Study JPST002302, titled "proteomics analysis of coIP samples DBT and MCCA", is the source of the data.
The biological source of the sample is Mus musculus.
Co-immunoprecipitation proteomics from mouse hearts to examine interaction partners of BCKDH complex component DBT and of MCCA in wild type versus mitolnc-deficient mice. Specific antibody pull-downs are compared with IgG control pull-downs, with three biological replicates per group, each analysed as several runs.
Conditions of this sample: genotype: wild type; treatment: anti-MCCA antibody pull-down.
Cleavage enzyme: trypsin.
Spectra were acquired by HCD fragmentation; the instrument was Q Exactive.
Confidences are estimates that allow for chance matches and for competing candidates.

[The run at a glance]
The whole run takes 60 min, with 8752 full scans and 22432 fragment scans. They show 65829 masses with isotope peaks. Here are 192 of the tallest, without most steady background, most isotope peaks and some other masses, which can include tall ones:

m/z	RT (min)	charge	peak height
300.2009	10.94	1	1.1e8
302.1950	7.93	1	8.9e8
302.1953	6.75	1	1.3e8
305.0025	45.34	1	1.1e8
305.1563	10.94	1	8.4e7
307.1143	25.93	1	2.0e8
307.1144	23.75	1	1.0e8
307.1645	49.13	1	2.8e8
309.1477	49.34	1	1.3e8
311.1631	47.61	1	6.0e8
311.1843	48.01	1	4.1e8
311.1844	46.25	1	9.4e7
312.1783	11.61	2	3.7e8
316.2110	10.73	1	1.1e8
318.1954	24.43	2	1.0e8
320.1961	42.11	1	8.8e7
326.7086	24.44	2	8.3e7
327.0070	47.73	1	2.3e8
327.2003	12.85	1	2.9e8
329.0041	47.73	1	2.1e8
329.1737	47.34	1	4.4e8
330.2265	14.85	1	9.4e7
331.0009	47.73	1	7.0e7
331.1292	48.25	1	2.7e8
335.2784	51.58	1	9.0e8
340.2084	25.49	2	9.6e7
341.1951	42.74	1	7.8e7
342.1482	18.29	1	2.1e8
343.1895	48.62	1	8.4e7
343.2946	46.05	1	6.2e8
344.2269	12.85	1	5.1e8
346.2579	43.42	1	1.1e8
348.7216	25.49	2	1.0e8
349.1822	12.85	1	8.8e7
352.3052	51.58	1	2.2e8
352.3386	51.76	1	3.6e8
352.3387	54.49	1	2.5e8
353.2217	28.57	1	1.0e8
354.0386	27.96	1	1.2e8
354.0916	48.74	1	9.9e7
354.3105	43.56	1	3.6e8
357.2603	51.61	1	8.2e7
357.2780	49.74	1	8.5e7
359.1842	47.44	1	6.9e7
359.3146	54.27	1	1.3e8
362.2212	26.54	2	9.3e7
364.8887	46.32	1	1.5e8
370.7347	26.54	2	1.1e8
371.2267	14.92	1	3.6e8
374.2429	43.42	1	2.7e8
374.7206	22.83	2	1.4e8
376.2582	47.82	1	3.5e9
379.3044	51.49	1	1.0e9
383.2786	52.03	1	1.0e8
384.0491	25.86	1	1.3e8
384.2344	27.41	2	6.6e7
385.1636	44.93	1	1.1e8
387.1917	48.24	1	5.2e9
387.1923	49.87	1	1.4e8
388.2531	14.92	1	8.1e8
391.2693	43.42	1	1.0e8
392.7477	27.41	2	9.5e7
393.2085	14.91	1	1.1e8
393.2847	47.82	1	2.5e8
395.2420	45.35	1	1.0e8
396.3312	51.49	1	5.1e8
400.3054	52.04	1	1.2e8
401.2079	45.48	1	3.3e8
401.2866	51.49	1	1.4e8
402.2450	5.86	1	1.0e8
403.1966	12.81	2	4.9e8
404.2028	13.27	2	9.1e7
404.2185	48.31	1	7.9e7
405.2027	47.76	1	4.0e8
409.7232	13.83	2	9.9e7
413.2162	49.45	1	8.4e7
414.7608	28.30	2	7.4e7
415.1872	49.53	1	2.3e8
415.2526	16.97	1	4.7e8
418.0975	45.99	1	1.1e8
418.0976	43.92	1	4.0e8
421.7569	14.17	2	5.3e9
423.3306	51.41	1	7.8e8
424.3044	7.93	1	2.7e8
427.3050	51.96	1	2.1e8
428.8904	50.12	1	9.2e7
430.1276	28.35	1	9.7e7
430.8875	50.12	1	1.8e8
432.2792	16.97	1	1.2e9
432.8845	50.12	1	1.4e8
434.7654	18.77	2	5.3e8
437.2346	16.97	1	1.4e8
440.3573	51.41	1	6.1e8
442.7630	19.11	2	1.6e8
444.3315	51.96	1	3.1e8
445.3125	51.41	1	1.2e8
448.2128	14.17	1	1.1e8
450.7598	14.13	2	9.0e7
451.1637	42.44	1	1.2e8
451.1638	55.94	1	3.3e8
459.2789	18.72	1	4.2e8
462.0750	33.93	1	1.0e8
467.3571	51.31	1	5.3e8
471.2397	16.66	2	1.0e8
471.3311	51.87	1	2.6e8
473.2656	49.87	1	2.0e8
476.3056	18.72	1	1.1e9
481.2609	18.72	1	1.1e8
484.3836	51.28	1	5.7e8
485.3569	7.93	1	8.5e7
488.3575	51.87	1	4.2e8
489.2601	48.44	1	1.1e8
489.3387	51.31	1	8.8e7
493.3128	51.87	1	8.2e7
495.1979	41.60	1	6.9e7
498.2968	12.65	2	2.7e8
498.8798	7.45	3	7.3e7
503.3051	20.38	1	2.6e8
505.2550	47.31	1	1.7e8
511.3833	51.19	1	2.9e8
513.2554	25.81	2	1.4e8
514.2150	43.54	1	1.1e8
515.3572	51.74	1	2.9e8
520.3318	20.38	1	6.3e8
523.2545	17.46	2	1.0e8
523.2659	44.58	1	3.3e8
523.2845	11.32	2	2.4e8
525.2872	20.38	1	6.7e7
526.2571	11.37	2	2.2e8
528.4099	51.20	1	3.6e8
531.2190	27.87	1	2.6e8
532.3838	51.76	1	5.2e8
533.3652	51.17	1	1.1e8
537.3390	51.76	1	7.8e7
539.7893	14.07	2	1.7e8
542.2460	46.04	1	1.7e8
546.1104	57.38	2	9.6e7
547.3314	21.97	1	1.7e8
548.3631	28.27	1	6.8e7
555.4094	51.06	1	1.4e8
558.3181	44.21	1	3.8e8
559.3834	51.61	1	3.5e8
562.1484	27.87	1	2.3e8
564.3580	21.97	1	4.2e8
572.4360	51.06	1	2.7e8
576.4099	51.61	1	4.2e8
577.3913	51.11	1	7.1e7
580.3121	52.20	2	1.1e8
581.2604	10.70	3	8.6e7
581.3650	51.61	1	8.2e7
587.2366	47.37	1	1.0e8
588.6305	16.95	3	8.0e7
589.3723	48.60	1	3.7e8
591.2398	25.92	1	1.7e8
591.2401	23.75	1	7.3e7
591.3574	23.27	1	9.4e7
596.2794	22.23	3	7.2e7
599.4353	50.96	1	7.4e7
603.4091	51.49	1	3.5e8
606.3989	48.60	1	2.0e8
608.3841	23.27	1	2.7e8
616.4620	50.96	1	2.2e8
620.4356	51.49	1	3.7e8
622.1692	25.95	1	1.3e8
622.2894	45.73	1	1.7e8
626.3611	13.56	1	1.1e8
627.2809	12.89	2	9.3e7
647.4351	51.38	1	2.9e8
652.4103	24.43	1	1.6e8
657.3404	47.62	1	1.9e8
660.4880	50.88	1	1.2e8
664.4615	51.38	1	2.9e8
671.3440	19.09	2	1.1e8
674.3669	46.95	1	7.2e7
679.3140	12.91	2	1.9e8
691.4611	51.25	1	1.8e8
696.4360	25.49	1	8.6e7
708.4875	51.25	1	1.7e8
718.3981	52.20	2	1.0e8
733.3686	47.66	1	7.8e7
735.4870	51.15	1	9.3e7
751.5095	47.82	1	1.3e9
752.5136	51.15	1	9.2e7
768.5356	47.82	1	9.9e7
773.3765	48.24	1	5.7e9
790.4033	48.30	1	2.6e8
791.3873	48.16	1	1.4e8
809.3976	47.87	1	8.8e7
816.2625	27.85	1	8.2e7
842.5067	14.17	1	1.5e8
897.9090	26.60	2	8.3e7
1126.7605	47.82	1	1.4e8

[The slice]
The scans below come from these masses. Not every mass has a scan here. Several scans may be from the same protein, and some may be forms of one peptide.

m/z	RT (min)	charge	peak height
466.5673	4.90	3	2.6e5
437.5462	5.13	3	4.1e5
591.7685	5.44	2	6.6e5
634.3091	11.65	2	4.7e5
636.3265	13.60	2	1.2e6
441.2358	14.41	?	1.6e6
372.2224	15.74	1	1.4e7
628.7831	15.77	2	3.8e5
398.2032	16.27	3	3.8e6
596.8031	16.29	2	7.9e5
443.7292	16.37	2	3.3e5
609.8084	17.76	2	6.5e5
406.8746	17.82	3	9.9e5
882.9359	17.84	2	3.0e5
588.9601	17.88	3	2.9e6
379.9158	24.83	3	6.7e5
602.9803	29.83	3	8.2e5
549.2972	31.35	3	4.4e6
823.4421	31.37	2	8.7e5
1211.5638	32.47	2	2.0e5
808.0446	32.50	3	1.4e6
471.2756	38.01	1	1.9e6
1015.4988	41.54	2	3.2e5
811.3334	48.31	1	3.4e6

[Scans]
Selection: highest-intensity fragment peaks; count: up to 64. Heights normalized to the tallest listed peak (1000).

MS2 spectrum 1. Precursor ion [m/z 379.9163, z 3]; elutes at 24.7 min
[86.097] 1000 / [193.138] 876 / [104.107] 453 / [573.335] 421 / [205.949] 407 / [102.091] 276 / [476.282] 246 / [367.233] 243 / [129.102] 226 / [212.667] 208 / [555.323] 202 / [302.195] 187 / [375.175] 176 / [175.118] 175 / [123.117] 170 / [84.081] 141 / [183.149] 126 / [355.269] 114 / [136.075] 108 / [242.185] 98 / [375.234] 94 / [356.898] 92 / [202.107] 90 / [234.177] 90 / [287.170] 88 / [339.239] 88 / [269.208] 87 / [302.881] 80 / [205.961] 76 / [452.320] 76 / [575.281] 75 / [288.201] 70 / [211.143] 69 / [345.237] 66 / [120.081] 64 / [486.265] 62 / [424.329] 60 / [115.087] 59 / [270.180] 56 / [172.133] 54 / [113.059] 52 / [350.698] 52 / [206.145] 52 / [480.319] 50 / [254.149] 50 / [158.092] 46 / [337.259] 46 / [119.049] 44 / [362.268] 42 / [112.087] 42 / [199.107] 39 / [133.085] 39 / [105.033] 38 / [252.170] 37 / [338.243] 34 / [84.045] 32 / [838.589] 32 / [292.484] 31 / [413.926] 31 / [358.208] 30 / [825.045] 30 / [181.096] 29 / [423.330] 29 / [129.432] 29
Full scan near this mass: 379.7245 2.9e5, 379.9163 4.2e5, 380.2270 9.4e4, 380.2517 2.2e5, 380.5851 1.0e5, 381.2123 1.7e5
Possible identities:
#1 IKIPIPTSLR: 99%
Source protein: Large ribosomal subunit protein uL14m (Mrpl14, Q9D1I6)
Peak annotations: 84.081: imm K-NH3; 86.097: imm L/I; 112.087: imm R-NH3; 158.092: y1-NH3; 175.118: y1; 242.185: b2; 287.170: y5++; 288.201: y2; 337.259: b3-H2O; 338.243: b3-NH3; 339.239: internal KIP; 355.269: b3; 358.208: y3-NH3; 375.234: y3; 424.329: a4; 452.320: b4; 476.282: y4; 555.323: y5-H2O; 573.335: y5

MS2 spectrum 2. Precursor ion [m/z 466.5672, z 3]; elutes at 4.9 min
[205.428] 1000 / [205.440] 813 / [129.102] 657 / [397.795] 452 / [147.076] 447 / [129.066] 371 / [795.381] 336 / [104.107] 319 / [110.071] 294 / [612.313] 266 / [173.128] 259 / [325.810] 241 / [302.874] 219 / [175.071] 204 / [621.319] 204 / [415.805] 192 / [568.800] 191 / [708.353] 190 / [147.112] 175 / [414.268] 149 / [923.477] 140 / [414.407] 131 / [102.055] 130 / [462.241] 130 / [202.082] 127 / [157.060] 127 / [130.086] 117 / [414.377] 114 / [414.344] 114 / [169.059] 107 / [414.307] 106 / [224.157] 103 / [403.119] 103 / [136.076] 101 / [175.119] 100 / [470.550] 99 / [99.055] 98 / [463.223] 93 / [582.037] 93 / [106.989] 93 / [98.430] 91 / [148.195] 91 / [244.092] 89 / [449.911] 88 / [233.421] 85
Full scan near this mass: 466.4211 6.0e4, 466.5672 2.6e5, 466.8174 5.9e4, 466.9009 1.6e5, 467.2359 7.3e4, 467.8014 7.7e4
Possible identities:
#1 SSSGGVKSSGGSSSVK: 90%
Source protein: Keratin, type II cytoskeletal 1 (KRT1, P04264, Homo sapiens) (or a close relative), a common contaminant
Peak annotations: 129.102: y1-H2O; 130.086: y1-NH3; 147.076: a2; 147.112: y1; 157.060: b2-H2O; 175.071: b2; 202.082: internal SGG; 244.092: b3-H2O; 462.241: y10++; 568.800: y13++; 612.313: y14++; 621.319: y7; 708.353: y8; 795.381: y9; 923.477: y10

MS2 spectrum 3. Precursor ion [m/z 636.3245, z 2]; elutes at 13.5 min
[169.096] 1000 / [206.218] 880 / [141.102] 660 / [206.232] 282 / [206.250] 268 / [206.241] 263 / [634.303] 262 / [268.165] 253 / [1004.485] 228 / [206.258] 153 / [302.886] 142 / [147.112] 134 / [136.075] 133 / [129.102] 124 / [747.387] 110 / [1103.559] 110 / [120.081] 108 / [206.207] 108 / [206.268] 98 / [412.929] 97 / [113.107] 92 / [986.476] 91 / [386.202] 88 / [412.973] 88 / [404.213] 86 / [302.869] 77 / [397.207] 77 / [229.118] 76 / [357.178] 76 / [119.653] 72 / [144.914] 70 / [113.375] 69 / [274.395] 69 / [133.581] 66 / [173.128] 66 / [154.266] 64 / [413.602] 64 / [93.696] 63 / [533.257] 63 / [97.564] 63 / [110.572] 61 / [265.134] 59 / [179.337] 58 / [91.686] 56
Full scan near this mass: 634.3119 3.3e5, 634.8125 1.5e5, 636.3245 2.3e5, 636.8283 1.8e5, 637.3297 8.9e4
Possible identities:
#1 (+26.02)-AAVEQLTEEQK: 85%
Source protein: Troponin C, slow skeletal and cardiac muscles (Tnnc1, P19123)
Peak annotations: 129.102: y1-H2O; 141.102: a2; 147.112: y1; 169.096: b2; 229.118: internal VE; 268.165: b3; 357.178: internal VEQ; 386.202: y3-H2O; 397.207: b4; 404.213: y3; 533.257: y4; 634.303: y5; 747.387: y6; 986.476: y8-H2O; 1004.485: y8; 1103.559: y9

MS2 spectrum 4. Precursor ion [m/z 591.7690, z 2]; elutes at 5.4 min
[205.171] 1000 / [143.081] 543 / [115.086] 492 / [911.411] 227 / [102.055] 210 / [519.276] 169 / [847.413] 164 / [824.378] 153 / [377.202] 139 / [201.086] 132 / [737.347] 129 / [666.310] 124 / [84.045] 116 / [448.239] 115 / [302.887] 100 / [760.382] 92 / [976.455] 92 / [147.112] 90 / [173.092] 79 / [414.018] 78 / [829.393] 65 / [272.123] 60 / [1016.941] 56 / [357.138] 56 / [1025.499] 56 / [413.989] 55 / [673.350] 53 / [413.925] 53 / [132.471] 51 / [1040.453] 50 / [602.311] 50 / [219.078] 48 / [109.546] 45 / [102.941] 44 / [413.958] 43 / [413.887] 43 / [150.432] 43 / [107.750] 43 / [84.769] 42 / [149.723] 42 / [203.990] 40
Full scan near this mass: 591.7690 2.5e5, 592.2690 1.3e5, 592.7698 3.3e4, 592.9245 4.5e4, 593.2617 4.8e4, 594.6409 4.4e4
Possible identities:
#1 AAESSAM(+15.99)AATEK: 99%
Source protein: NADH dehydrogenase [ubiquinone] 1 alpha subcomplex subunit 7 (Ndufa7, Q9Z1P6)
Peak annotations: 84.045: imm E-H2O; 102.055: imm E; 115.086: a2; 143.081: b2; 147.112: y1; 173.092: internal AT; 201.086: internal AE; 219.078: internal AM(+15.99); 272.123: b3; 377.202: y3; 448.239: y4; 519.276: y5; 602.311: y6-CH4SO; 666.310: y6; 673.350: y7-CH4SO; 737.347: y7; 760.382: y8-CH4SO; 824.378: y8; 847.413: y9-CH4SO; 911.411: y9; 976.455: y10-CH4SO; 1040.453: y10

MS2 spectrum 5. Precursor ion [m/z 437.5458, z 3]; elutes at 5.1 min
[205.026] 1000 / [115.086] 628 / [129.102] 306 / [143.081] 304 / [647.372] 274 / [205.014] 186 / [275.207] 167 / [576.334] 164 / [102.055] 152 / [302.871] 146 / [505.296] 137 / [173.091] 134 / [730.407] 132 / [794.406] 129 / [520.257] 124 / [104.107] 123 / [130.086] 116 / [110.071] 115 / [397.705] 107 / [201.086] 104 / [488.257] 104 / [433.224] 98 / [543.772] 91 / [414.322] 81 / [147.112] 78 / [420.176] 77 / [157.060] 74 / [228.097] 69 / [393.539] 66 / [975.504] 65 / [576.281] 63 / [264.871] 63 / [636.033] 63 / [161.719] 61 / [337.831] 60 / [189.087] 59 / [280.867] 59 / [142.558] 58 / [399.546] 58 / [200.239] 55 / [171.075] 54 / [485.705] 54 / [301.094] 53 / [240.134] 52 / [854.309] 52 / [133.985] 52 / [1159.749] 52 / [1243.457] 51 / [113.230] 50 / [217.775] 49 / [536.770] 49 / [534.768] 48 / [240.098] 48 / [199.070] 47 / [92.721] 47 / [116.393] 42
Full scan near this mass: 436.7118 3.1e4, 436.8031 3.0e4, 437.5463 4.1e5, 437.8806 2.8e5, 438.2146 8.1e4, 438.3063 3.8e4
Against scan 4, the neutral mass is about 128.09 Da heavier. The peaks in common include scan 4's b2 and y1. Moved by the same mass: that scan's y3 to 505.296 (y4 here), y4 to 576.334 (y5 here), y5 to 647.372 (y6 here), y6 to 794.406 (y7 here).
Possible identities:
#1 AAESSAM(+15.99)AATEKK: 99%
Source protein: NADH dehydrogenase [ubiquinone] 1 alpha subcomplex subunit 7 (Ndufa7, Q9Z1P6)
Peak annotations: 102.055: imm E; 115.086: a2; 129.102: y1-H2O; 130.086: y1-NH3; 143.081: b2; 147.112: y1; 275.207: y2; 397.705: y7++; 433.224: y8++; 488.257: y10-CH4SO++; 505.296: y4; 520.257: y10++; 576.334: y5; 647.372: y6; 730.407: y7-CH4SO; 794.406: y7; 975.504: y10-CH4SO

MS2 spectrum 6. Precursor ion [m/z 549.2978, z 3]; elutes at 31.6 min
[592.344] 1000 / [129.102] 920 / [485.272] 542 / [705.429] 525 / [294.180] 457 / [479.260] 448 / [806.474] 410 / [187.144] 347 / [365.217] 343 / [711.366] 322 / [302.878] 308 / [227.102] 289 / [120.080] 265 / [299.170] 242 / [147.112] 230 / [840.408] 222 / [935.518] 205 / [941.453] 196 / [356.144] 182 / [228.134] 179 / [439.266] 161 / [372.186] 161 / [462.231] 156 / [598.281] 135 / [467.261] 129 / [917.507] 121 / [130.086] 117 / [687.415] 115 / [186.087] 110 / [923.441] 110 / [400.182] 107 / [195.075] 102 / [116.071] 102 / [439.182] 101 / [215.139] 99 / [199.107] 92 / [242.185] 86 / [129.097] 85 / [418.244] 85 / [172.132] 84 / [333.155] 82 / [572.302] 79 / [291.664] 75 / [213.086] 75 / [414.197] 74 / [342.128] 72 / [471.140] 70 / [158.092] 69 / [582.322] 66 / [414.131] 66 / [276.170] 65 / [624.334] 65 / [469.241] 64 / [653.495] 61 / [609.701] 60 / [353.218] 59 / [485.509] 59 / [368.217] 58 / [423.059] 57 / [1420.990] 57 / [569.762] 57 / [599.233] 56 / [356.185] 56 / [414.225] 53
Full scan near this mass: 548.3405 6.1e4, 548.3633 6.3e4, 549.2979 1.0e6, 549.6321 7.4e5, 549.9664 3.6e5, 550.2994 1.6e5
Possible identities:
#1 LKGADPEETILNAFK: 99%
Source protein: Myosin regulatory light chain 2, ventricular/cardiac muscle isoform (Myl2, P51667)
Peak annotations: 120.080: imm F; 129.102: y1-H2O; 130.086: y1-NH3; 147.112: y1; 158.092: internal NA-CO; 186.087: internal NA; 187.144: internal TI-CO; 199.107: internal PE-CO; 213.086: internal DP; 215.139: internal TI; 227.102: internal PE; 228.134: internal LN; 242.185: b2; 276.170: y2-H2O; 291.664: b6++; 294.180: y2; 299.170: internal LNA; 333.155: internal NAF; 342.128: internal DPE; 353.218: y6++; 356.144: internal PEE; 356.185: b7++; 365.217: y3; 372.186: internal KGAD; 462.231: y4-NH3; 467.261: b5-H2O; 479.260: y4; 485.272: b5; 572.302: y10-H2O++; 582.322: b6; 592.344: y5; 705.429: y6; 711.366: b7; 806.474: y7; 840.408: b8; 917.507: y8-H2O; 923.441: b9-H2O; 935.518: y8; 941.453: b9

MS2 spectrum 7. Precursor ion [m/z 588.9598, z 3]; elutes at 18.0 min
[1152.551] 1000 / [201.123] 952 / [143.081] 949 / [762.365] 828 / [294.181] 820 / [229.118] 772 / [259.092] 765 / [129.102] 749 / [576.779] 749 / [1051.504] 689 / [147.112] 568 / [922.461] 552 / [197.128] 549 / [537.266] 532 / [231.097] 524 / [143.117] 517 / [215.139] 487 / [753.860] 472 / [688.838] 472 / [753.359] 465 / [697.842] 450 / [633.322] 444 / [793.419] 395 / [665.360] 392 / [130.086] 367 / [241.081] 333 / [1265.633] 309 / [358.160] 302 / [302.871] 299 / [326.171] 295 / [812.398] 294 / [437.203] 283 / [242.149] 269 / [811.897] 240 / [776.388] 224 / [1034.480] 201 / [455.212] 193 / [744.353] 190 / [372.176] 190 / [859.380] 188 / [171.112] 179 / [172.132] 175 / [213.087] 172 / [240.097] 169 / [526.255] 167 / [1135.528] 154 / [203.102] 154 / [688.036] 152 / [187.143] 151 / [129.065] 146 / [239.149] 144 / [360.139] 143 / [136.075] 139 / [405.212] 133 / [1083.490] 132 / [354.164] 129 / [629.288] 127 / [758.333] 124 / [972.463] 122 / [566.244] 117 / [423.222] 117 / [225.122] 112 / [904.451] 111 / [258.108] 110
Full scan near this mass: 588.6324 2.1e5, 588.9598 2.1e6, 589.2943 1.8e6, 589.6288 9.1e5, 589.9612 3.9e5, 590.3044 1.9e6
Possible identities:
#1 AAVEQ(+0.98)LTEEQKNEFK: 95%
Source protein: Troponin C, slow skeletal and cardiac muscles (Tnnc1, P19123)
Peak annotations: 129.102: y1-H2O; 130.086: y1-NH3; 143.081: b2; 143.117: internal AV-CO; 147.112: y1; 171.112: internal AV; 187.143: internal LT-CO; 197.128: internal LT-H2O; 201.123: internal VE-CO; 203.102: internal TE-CO; 213.087: internal TE-H2O; 215.139: internal LT; 229.118: internal VE; 231.097: internal TE; 240.097: internal EQ-H2O; 241.081: internal EQ(+0.98)-H2O; 242.149: b3; 258.108: internal EQ; 259.092: internal EQ(+0.98); 294.181: y2; 354.164: internal EQ(+0.98)L-H2O; 358.160: internal VEQ(+0.98); 360.139: internal TEE; 372.176: internal EQ(+0.98)L; 405.212: y3-H2O; 423.222: y3; 526.255: y8++; 537.266: y4; 576.779: y9++; 633.322: y10++; 665.360: y5; 688.838: y11-H2O++; 697.842: y11++; 753.359: y12-H2O++; 753.860: y12-H2O++ M+1; 762.365: y12++; 776.388: y6-NH3; 793.419: y6; 811.897: y13++; 812.398: y13++ M+1; 904.451: y7-H2O; 922.461: y7; 1034.480: y8-NH3; 1051.504: y8; 1083.490: b10-NH3; 1135.528: y9-NH3; 1152.551: y9; 1265.633: y10

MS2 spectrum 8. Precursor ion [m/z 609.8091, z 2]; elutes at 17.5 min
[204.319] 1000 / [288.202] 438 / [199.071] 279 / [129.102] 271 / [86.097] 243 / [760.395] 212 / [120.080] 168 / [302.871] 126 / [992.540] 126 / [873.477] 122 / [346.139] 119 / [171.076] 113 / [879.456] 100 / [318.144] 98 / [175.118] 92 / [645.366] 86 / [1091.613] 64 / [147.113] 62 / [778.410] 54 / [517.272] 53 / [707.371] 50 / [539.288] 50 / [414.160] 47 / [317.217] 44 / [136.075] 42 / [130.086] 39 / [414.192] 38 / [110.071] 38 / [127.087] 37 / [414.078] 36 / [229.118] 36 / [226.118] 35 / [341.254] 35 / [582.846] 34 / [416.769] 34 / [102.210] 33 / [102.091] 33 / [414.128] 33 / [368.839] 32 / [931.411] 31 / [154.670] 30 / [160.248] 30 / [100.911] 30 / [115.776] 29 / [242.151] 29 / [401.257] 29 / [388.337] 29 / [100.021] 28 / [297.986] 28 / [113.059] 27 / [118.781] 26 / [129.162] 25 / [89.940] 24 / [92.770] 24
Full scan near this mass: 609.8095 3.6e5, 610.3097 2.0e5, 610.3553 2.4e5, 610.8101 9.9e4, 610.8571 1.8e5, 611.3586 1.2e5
Possible identities:
#1 (+26.02)-DGFIDKNDLR: 85%
Source protein: Myosin regulatory light chain 2, ventricular/cardiac muscle isoform (Myl2, P51667)
Peak annotations: 86.097: imm L/I; 120.080: imm F; 171.076: a2; 175.118: y1; 199.071: b2; 229.118: internal ID; 288.202: y2; 318.144: a3; 346.139: b3; 517.272: y4; 539.288: y9++; 645.366: y5; 760.395: y6; 873.477: y7; 931.411: b8

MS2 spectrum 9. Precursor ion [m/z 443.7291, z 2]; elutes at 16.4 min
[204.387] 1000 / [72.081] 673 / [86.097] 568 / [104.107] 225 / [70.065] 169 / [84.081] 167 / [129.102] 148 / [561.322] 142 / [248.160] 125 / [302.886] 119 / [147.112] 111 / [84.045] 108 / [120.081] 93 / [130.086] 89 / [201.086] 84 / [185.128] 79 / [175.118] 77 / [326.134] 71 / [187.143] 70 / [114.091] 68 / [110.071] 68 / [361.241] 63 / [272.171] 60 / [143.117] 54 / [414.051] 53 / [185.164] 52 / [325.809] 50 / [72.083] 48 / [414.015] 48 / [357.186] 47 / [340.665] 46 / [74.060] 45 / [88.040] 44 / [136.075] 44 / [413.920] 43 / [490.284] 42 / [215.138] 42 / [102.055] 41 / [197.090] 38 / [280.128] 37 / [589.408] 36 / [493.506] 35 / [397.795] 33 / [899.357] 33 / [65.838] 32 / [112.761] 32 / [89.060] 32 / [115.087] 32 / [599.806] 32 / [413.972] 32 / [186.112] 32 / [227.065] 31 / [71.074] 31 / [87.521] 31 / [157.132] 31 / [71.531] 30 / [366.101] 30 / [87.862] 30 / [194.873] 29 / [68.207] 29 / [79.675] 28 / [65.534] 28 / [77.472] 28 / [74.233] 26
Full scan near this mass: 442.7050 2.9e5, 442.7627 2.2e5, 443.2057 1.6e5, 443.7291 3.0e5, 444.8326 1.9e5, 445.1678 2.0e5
Possible identities:
#1 (-17.03)-QDVAEITK: 99%
Source protein: Telethonin (Tcap, O70548)
Peak annotations: 72.081: imm V; 74.060: imm T; 84.045: a1; 84.081: imm K-NH3; 86.097: imm L/I; 88.040: imm D; 102.055: imm E; 129.102: y1-H2O; 130.086: y1-NH3; 147.112: y1; 227.065: b2; 248.160: y2; 326.134: b3; 361.241: y3; 490.284: y4; 561.322: y5

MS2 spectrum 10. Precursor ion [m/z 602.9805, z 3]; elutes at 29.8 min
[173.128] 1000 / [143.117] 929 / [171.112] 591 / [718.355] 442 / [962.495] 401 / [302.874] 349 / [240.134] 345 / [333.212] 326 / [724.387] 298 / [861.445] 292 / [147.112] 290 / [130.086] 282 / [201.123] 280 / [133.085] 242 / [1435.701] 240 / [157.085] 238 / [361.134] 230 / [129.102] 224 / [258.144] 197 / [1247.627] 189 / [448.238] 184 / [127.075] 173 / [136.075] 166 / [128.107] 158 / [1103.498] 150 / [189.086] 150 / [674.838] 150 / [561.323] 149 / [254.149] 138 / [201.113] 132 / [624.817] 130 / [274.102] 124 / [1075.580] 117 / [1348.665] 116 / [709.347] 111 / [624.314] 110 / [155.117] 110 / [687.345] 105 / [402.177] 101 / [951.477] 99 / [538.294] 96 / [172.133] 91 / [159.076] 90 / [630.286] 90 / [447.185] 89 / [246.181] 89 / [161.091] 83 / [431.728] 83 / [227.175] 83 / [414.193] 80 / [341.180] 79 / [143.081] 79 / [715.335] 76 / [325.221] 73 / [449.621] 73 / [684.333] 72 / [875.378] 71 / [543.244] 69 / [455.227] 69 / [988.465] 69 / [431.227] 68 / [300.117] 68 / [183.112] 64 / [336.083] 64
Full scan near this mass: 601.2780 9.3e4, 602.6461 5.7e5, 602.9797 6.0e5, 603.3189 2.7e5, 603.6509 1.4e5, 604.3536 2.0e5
Possible identities:
#1 AVSLSTAGGQLNTSLGSDK via the M+1 peak: 70%
Source protein: Isoform 5 of Coiled-coil domain-containing protein 33 (Ccdc33, Q3ULW6-5), if the peptide is right
Peak annotations: 129.102: y1-H2O; 130.086: y1-NH3; 143.117: a2; 147.112: y1; 171.112: b2; 240.134: b3-H2O; 258.144: b3; 624.314: y13++; 624.817: y13++ M+1; 674.838: y14++; 709.347: y15-H2O++; 718.355: y15++; 1247.627: y13; 1348.665: y14; 1435.701: y15

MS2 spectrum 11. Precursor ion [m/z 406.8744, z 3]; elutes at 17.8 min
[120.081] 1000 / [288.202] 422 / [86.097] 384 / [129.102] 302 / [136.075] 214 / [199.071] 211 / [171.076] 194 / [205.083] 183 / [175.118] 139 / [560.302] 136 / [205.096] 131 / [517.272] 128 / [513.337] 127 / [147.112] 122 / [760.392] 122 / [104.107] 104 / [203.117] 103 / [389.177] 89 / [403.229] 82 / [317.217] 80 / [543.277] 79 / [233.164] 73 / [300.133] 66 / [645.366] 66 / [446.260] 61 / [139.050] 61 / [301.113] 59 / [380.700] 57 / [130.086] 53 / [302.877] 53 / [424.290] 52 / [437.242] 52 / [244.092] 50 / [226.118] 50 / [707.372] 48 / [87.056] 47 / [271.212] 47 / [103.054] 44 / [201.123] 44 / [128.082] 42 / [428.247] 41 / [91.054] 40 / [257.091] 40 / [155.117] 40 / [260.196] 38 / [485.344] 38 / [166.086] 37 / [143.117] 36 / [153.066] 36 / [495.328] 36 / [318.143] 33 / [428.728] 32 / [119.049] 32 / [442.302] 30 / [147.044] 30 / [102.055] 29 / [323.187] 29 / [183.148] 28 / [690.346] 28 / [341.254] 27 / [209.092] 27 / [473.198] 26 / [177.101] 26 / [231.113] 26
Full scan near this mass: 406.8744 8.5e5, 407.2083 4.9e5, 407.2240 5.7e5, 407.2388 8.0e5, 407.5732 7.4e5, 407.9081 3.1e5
Same neutral mass as scan 8, at another charge and at about the same time. The peaks in common include that scan's b2, y1, y2, y4, y5 and y6.
Possible identities:
#1 (+26.02)-DGFIDKNDLR: 85%
Source protein: Myosin regulatory light chain 2, ventricular/cardiac muscle isoform (Myl2, P51667)
Peak annotations: 86.097: imm L/I; 87.056: imm N; 120.081: imm F; 171.076: a2; 175.118: y1; 177.101: internal GF-CO; 199.071: b2; 205.096: internal GF; 288.202: y2; 318.143: a3; 323.187: y5++; 380.700: y6++; 403.229: y3; 428.728: y7-NH3++; 437.242: y7++; 473.198: internal DKND; 517.272: y4; 645.366: y5; 760.392: y6

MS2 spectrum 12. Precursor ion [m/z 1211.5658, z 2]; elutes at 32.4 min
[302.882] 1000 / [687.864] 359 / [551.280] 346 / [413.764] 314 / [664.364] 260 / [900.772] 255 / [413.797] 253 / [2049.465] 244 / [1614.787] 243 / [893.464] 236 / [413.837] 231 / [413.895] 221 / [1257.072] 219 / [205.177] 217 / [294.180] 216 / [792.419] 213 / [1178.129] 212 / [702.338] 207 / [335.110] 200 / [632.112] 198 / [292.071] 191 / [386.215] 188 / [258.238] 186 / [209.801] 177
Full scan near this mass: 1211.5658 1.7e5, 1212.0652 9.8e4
Possible identities:
#1 IEGGSSNVFSM(+15.99)FEQTQIQEFK: 90%
Source protein: Myosin regulatory light chain 2, ventricular/cardiac muscle isoform (Myl2, P51667)
Peak annotations: 294.180: y2; 551.280: y4; 664.364: y5; 792.419: y6; 893.464: y7

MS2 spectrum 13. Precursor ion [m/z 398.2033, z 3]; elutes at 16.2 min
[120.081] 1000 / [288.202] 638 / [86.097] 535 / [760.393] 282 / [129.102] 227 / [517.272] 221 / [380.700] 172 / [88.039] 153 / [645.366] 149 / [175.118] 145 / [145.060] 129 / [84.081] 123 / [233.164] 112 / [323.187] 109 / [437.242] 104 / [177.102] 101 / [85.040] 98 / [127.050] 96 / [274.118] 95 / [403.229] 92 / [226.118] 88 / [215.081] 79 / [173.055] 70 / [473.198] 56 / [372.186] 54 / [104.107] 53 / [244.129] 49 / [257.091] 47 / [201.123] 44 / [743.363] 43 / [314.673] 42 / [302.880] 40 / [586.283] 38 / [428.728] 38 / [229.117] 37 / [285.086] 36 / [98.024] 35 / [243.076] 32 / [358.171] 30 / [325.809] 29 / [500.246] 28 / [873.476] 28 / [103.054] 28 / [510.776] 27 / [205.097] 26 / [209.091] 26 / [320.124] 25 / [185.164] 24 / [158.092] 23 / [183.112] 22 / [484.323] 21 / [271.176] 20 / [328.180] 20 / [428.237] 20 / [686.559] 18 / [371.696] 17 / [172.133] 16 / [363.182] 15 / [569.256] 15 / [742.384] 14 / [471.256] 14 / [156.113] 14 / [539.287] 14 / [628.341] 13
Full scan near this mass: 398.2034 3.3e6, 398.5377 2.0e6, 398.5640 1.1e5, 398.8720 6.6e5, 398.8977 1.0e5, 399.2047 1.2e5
Relative to scan 11, the neutral mass is about 26.01 Da lighter. The peaks in common include scan 11's y2, y3, y4, y5, y5++, y6, y6++ and y7++. Shifted by that mass: that scan's b2 to 173.055.
Possible identities:
#1 DGFIDKNDLR: 99%
Source protein: Myosin regulatory light chain 2, ventricular/cardiac muscle isoform (Myl2, P51667)
Peak annotations: 84.081: imm K-NH3; 86.097: imm L/I; 88.039: a1; 120.081: imm F; 145.060: a2; 158.092: y1-NH3; 173.055: b2; 175.118: y1; 177.102: internal GF-CO; 201.123: internal ID-CO; 205.097: internal GF; 229.117: internal ID; 244.129: internal DK; 271.176: y2-NH3; 288.202: y2; 314.673: y5-NH3++; 320.124: b3; 323.187: y5++; 358.171: internal DKN; 371.696: y6-H2O++; 372.186: y6-NH3++; 380.700: y6++; 403.229: y3; 428.237: y7-H2O++; 428.728: y7-NH3++; 437.242: y7++; 471.256: internal IDKN; 473.198: internal DKND; 500.246: y4-NH3; 510.776: y8++; 517.272: y4; 539.287: y9++; 628.341: y5-NH3; 645.366: y5; 742.384: y6-H2O; 743.363: y6-NH3; 760.393: y6; 873.476: y7

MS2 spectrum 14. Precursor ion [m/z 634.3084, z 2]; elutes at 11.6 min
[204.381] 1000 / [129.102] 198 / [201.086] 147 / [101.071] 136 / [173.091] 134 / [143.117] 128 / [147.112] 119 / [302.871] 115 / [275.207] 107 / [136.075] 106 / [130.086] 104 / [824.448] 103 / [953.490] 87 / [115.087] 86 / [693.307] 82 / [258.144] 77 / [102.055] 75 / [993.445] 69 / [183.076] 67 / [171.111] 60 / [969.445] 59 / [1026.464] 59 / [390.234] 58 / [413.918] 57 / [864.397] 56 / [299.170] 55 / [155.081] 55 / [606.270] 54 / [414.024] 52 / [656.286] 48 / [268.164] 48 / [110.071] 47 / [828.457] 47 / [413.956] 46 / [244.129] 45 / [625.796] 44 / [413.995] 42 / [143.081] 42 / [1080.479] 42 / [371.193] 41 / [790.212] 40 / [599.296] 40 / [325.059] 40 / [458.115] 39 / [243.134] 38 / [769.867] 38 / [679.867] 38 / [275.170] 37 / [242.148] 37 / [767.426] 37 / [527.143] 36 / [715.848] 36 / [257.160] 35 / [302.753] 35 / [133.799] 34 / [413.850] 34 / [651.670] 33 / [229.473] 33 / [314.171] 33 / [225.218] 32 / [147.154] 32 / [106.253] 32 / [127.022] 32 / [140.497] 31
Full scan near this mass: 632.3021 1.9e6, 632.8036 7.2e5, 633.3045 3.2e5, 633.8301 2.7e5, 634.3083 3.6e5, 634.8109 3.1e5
Relative to scan 7, the neutral mass is about 497.26 Da lighter. Shared peaks include scan 7's b2, b3 and y1.
Possible identities:
#1 AAVEQLTEEQK plus a sodium ion in place of a proton (+21.982 Da), site not determined: 90%
Source protein: Troponin C, slow skeletal and cardiac muscles (Tnnc1, P19123)
Peak annotations: 101.071: imm Q; 102.055: imm E; 115.087: a2; 129.102: y1-H2O; 130.086: y1-NH3; 143.081: b2; 147.112: y1; 242.148: b3; 257.160: y2-H2O; 258.144: y2-NH3; 275.170: y2; 371.193: b4; 625.796: p-NH3++; 656.286: y5; 864.397: b8; 993.445: b9; 1026.464: y8

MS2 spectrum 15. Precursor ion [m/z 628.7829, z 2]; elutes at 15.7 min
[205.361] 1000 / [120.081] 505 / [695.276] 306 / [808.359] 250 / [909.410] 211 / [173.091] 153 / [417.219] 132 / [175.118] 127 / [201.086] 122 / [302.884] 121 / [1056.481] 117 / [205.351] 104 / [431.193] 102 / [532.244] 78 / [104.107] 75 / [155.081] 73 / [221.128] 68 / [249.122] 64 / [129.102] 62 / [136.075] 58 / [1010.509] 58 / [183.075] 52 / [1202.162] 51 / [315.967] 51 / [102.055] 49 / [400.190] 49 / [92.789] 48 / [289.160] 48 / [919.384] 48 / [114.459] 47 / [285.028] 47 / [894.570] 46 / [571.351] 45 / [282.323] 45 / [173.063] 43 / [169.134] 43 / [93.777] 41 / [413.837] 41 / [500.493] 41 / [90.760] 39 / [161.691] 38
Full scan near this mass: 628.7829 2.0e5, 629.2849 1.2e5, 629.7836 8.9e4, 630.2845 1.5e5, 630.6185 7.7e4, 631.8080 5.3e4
Possible identities:
#1 EAFTIM(+31.99)DQNR: 90%
Source protein: Myosin regulatory light chain 2, ventricular/cardiac muscle isoform (Myl2, P51667) (or a close relative)
Peak annotations: 102.055: a1; 120.081: imm F; 173.091: a2; 175.118: y1; 183.075: b2-H2O; 201.086: b2; 221.128: internal FT-CO; 249.122: internal FT; 289.160: y2; 400.190: y3-NH3; 417.219: y3; 431.193: b4-H2O; 532.244: y4; 695.276: y5; 808.359: y6; 909.410: y7; 1056.481: y8

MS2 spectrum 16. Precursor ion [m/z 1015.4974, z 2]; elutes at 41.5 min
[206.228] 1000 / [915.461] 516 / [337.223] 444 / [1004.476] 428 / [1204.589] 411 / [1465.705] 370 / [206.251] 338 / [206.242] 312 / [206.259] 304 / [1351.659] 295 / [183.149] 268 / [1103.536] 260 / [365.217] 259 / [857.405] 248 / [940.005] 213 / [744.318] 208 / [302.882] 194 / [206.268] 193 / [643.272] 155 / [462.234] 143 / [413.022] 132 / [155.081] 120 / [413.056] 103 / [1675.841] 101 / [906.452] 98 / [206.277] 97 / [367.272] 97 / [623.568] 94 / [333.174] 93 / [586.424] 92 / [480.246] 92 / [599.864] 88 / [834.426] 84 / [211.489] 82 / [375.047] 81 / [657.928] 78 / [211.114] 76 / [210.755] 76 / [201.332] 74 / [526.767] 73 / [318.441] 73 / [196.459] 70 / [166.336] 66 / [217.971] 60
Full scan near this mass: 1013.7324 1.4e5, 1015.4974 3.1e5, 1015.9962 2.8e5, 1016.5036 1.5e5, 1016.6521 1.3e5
Possible identities:
#1 EAPGPINFTVFLTM(+31.99)FGEK: 90%
Source protein: Myosin regulatory light chain 2, ventricular/cardiac muscle isoform (Myl2, P51667) (or a close relative)
Peak annotations: 333.174: y3; 365.217: internal PGPI; 462.234: y4-H2O; 480.246: y4; 643.272: y5; 744.318: y6; 857.405: y7; 906.452: y16-H2O++; 915.461: y16++; 1004.476: y8; 1103.536: y9; 1204.589: y10; 1351.659: y11; 1465.705: y12; 1675.841: y14

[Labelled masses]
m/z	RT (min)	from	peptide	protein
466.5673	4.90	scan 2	SSSGGVKSSGGSSSVK	KRT1 of Homo sapiens (or a close relative), a contaminant
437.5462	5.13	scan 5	AAESSAM(+15.99)AATEKK	Ndufa7
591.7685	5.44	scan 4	AAESSAM(+15.99)AATEK	Ndufa7
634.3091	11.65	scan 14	AAVEQLTEEQK with a sodium ion in place of a proton (+21.982 Da); the site is not settled	Tnnc1
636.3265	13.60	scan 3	(+26.02)-AAVEQLTEEQK	Tnnc1
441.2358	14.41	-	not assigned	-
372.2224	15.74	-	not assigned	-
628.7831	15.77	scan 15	EAFTIM(+31.99)DQNR	Myl2 (or a close relative)
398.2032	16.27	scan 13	DGFIDKNDLR	Myl2
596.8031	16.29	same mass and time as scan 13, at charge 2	DGFIDKNDLR	Myl2
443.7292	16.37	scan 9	(-17.03)-QDVAEITK	Tcap
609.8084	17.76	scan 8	(+26.02)-DGFIDKNDLR	Myl2
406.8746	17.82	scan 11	(+26.02)-DGFIDKNDLR	Myl2
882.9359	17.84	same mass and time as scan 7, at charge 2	AAVEQ(+0.98)LTEEQKNEFK	Tnnc1
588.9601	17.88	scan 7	AAVEQ(+0.98)LTEEQKNEFK	Tnnc1
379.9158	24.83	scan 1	IKIPIPTSLR	Mrpl14
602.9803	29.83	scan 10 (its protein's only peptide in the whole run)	AVSLSTAGGQLNTSLGSDK via the M+1 peak (uncertain)	Ccdc33, if the peptide is right (rests on one peptide)
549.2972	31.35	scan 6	LKGADPEETILNAFK	Myl2
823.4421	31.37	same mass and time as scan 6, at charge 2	LKGADPEETILNAFK	Myl2
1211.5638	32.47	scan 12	IEGGSSNVFSM(+15.99)FEQTQIQEFK	Myl2
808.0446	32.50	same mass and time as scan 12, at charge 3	IEGGSSNVFSM(+15.99)FEQTQIQEFK	Myl2
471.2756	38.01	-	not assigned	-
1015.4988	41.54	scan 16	EAPGPINFTVFLTM(+31.99)FGEK	Myl2 (or a close relative)
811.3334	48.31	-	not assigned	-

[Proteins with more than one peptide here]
- Scans 3, 7 and 14: 2 peptides of Troponin C, slow skeletal and cardiac muscles (Tnnc1, P19123). These scans cover residues 7-21 of its 161 residues.
- Scans 4 and 5: 2 peptides of NADH dehydrogenase [ubiquinone] 1 alpha subcomplex subunit 7 (Ndufa7, Q9Z1P6). These scans cover residues 81-93 of its 113 residues.
- Scans 6, 8, 11, 12, 13, 15 and 16: 5 peptides of Myosin regulatory light chain 2, ventricular/cardiac muscle isoform (Myl2, P51667). These scans cover residues 10-50 and 72-104 of its 166 residues. 2 of the peptides could also come from a close relative.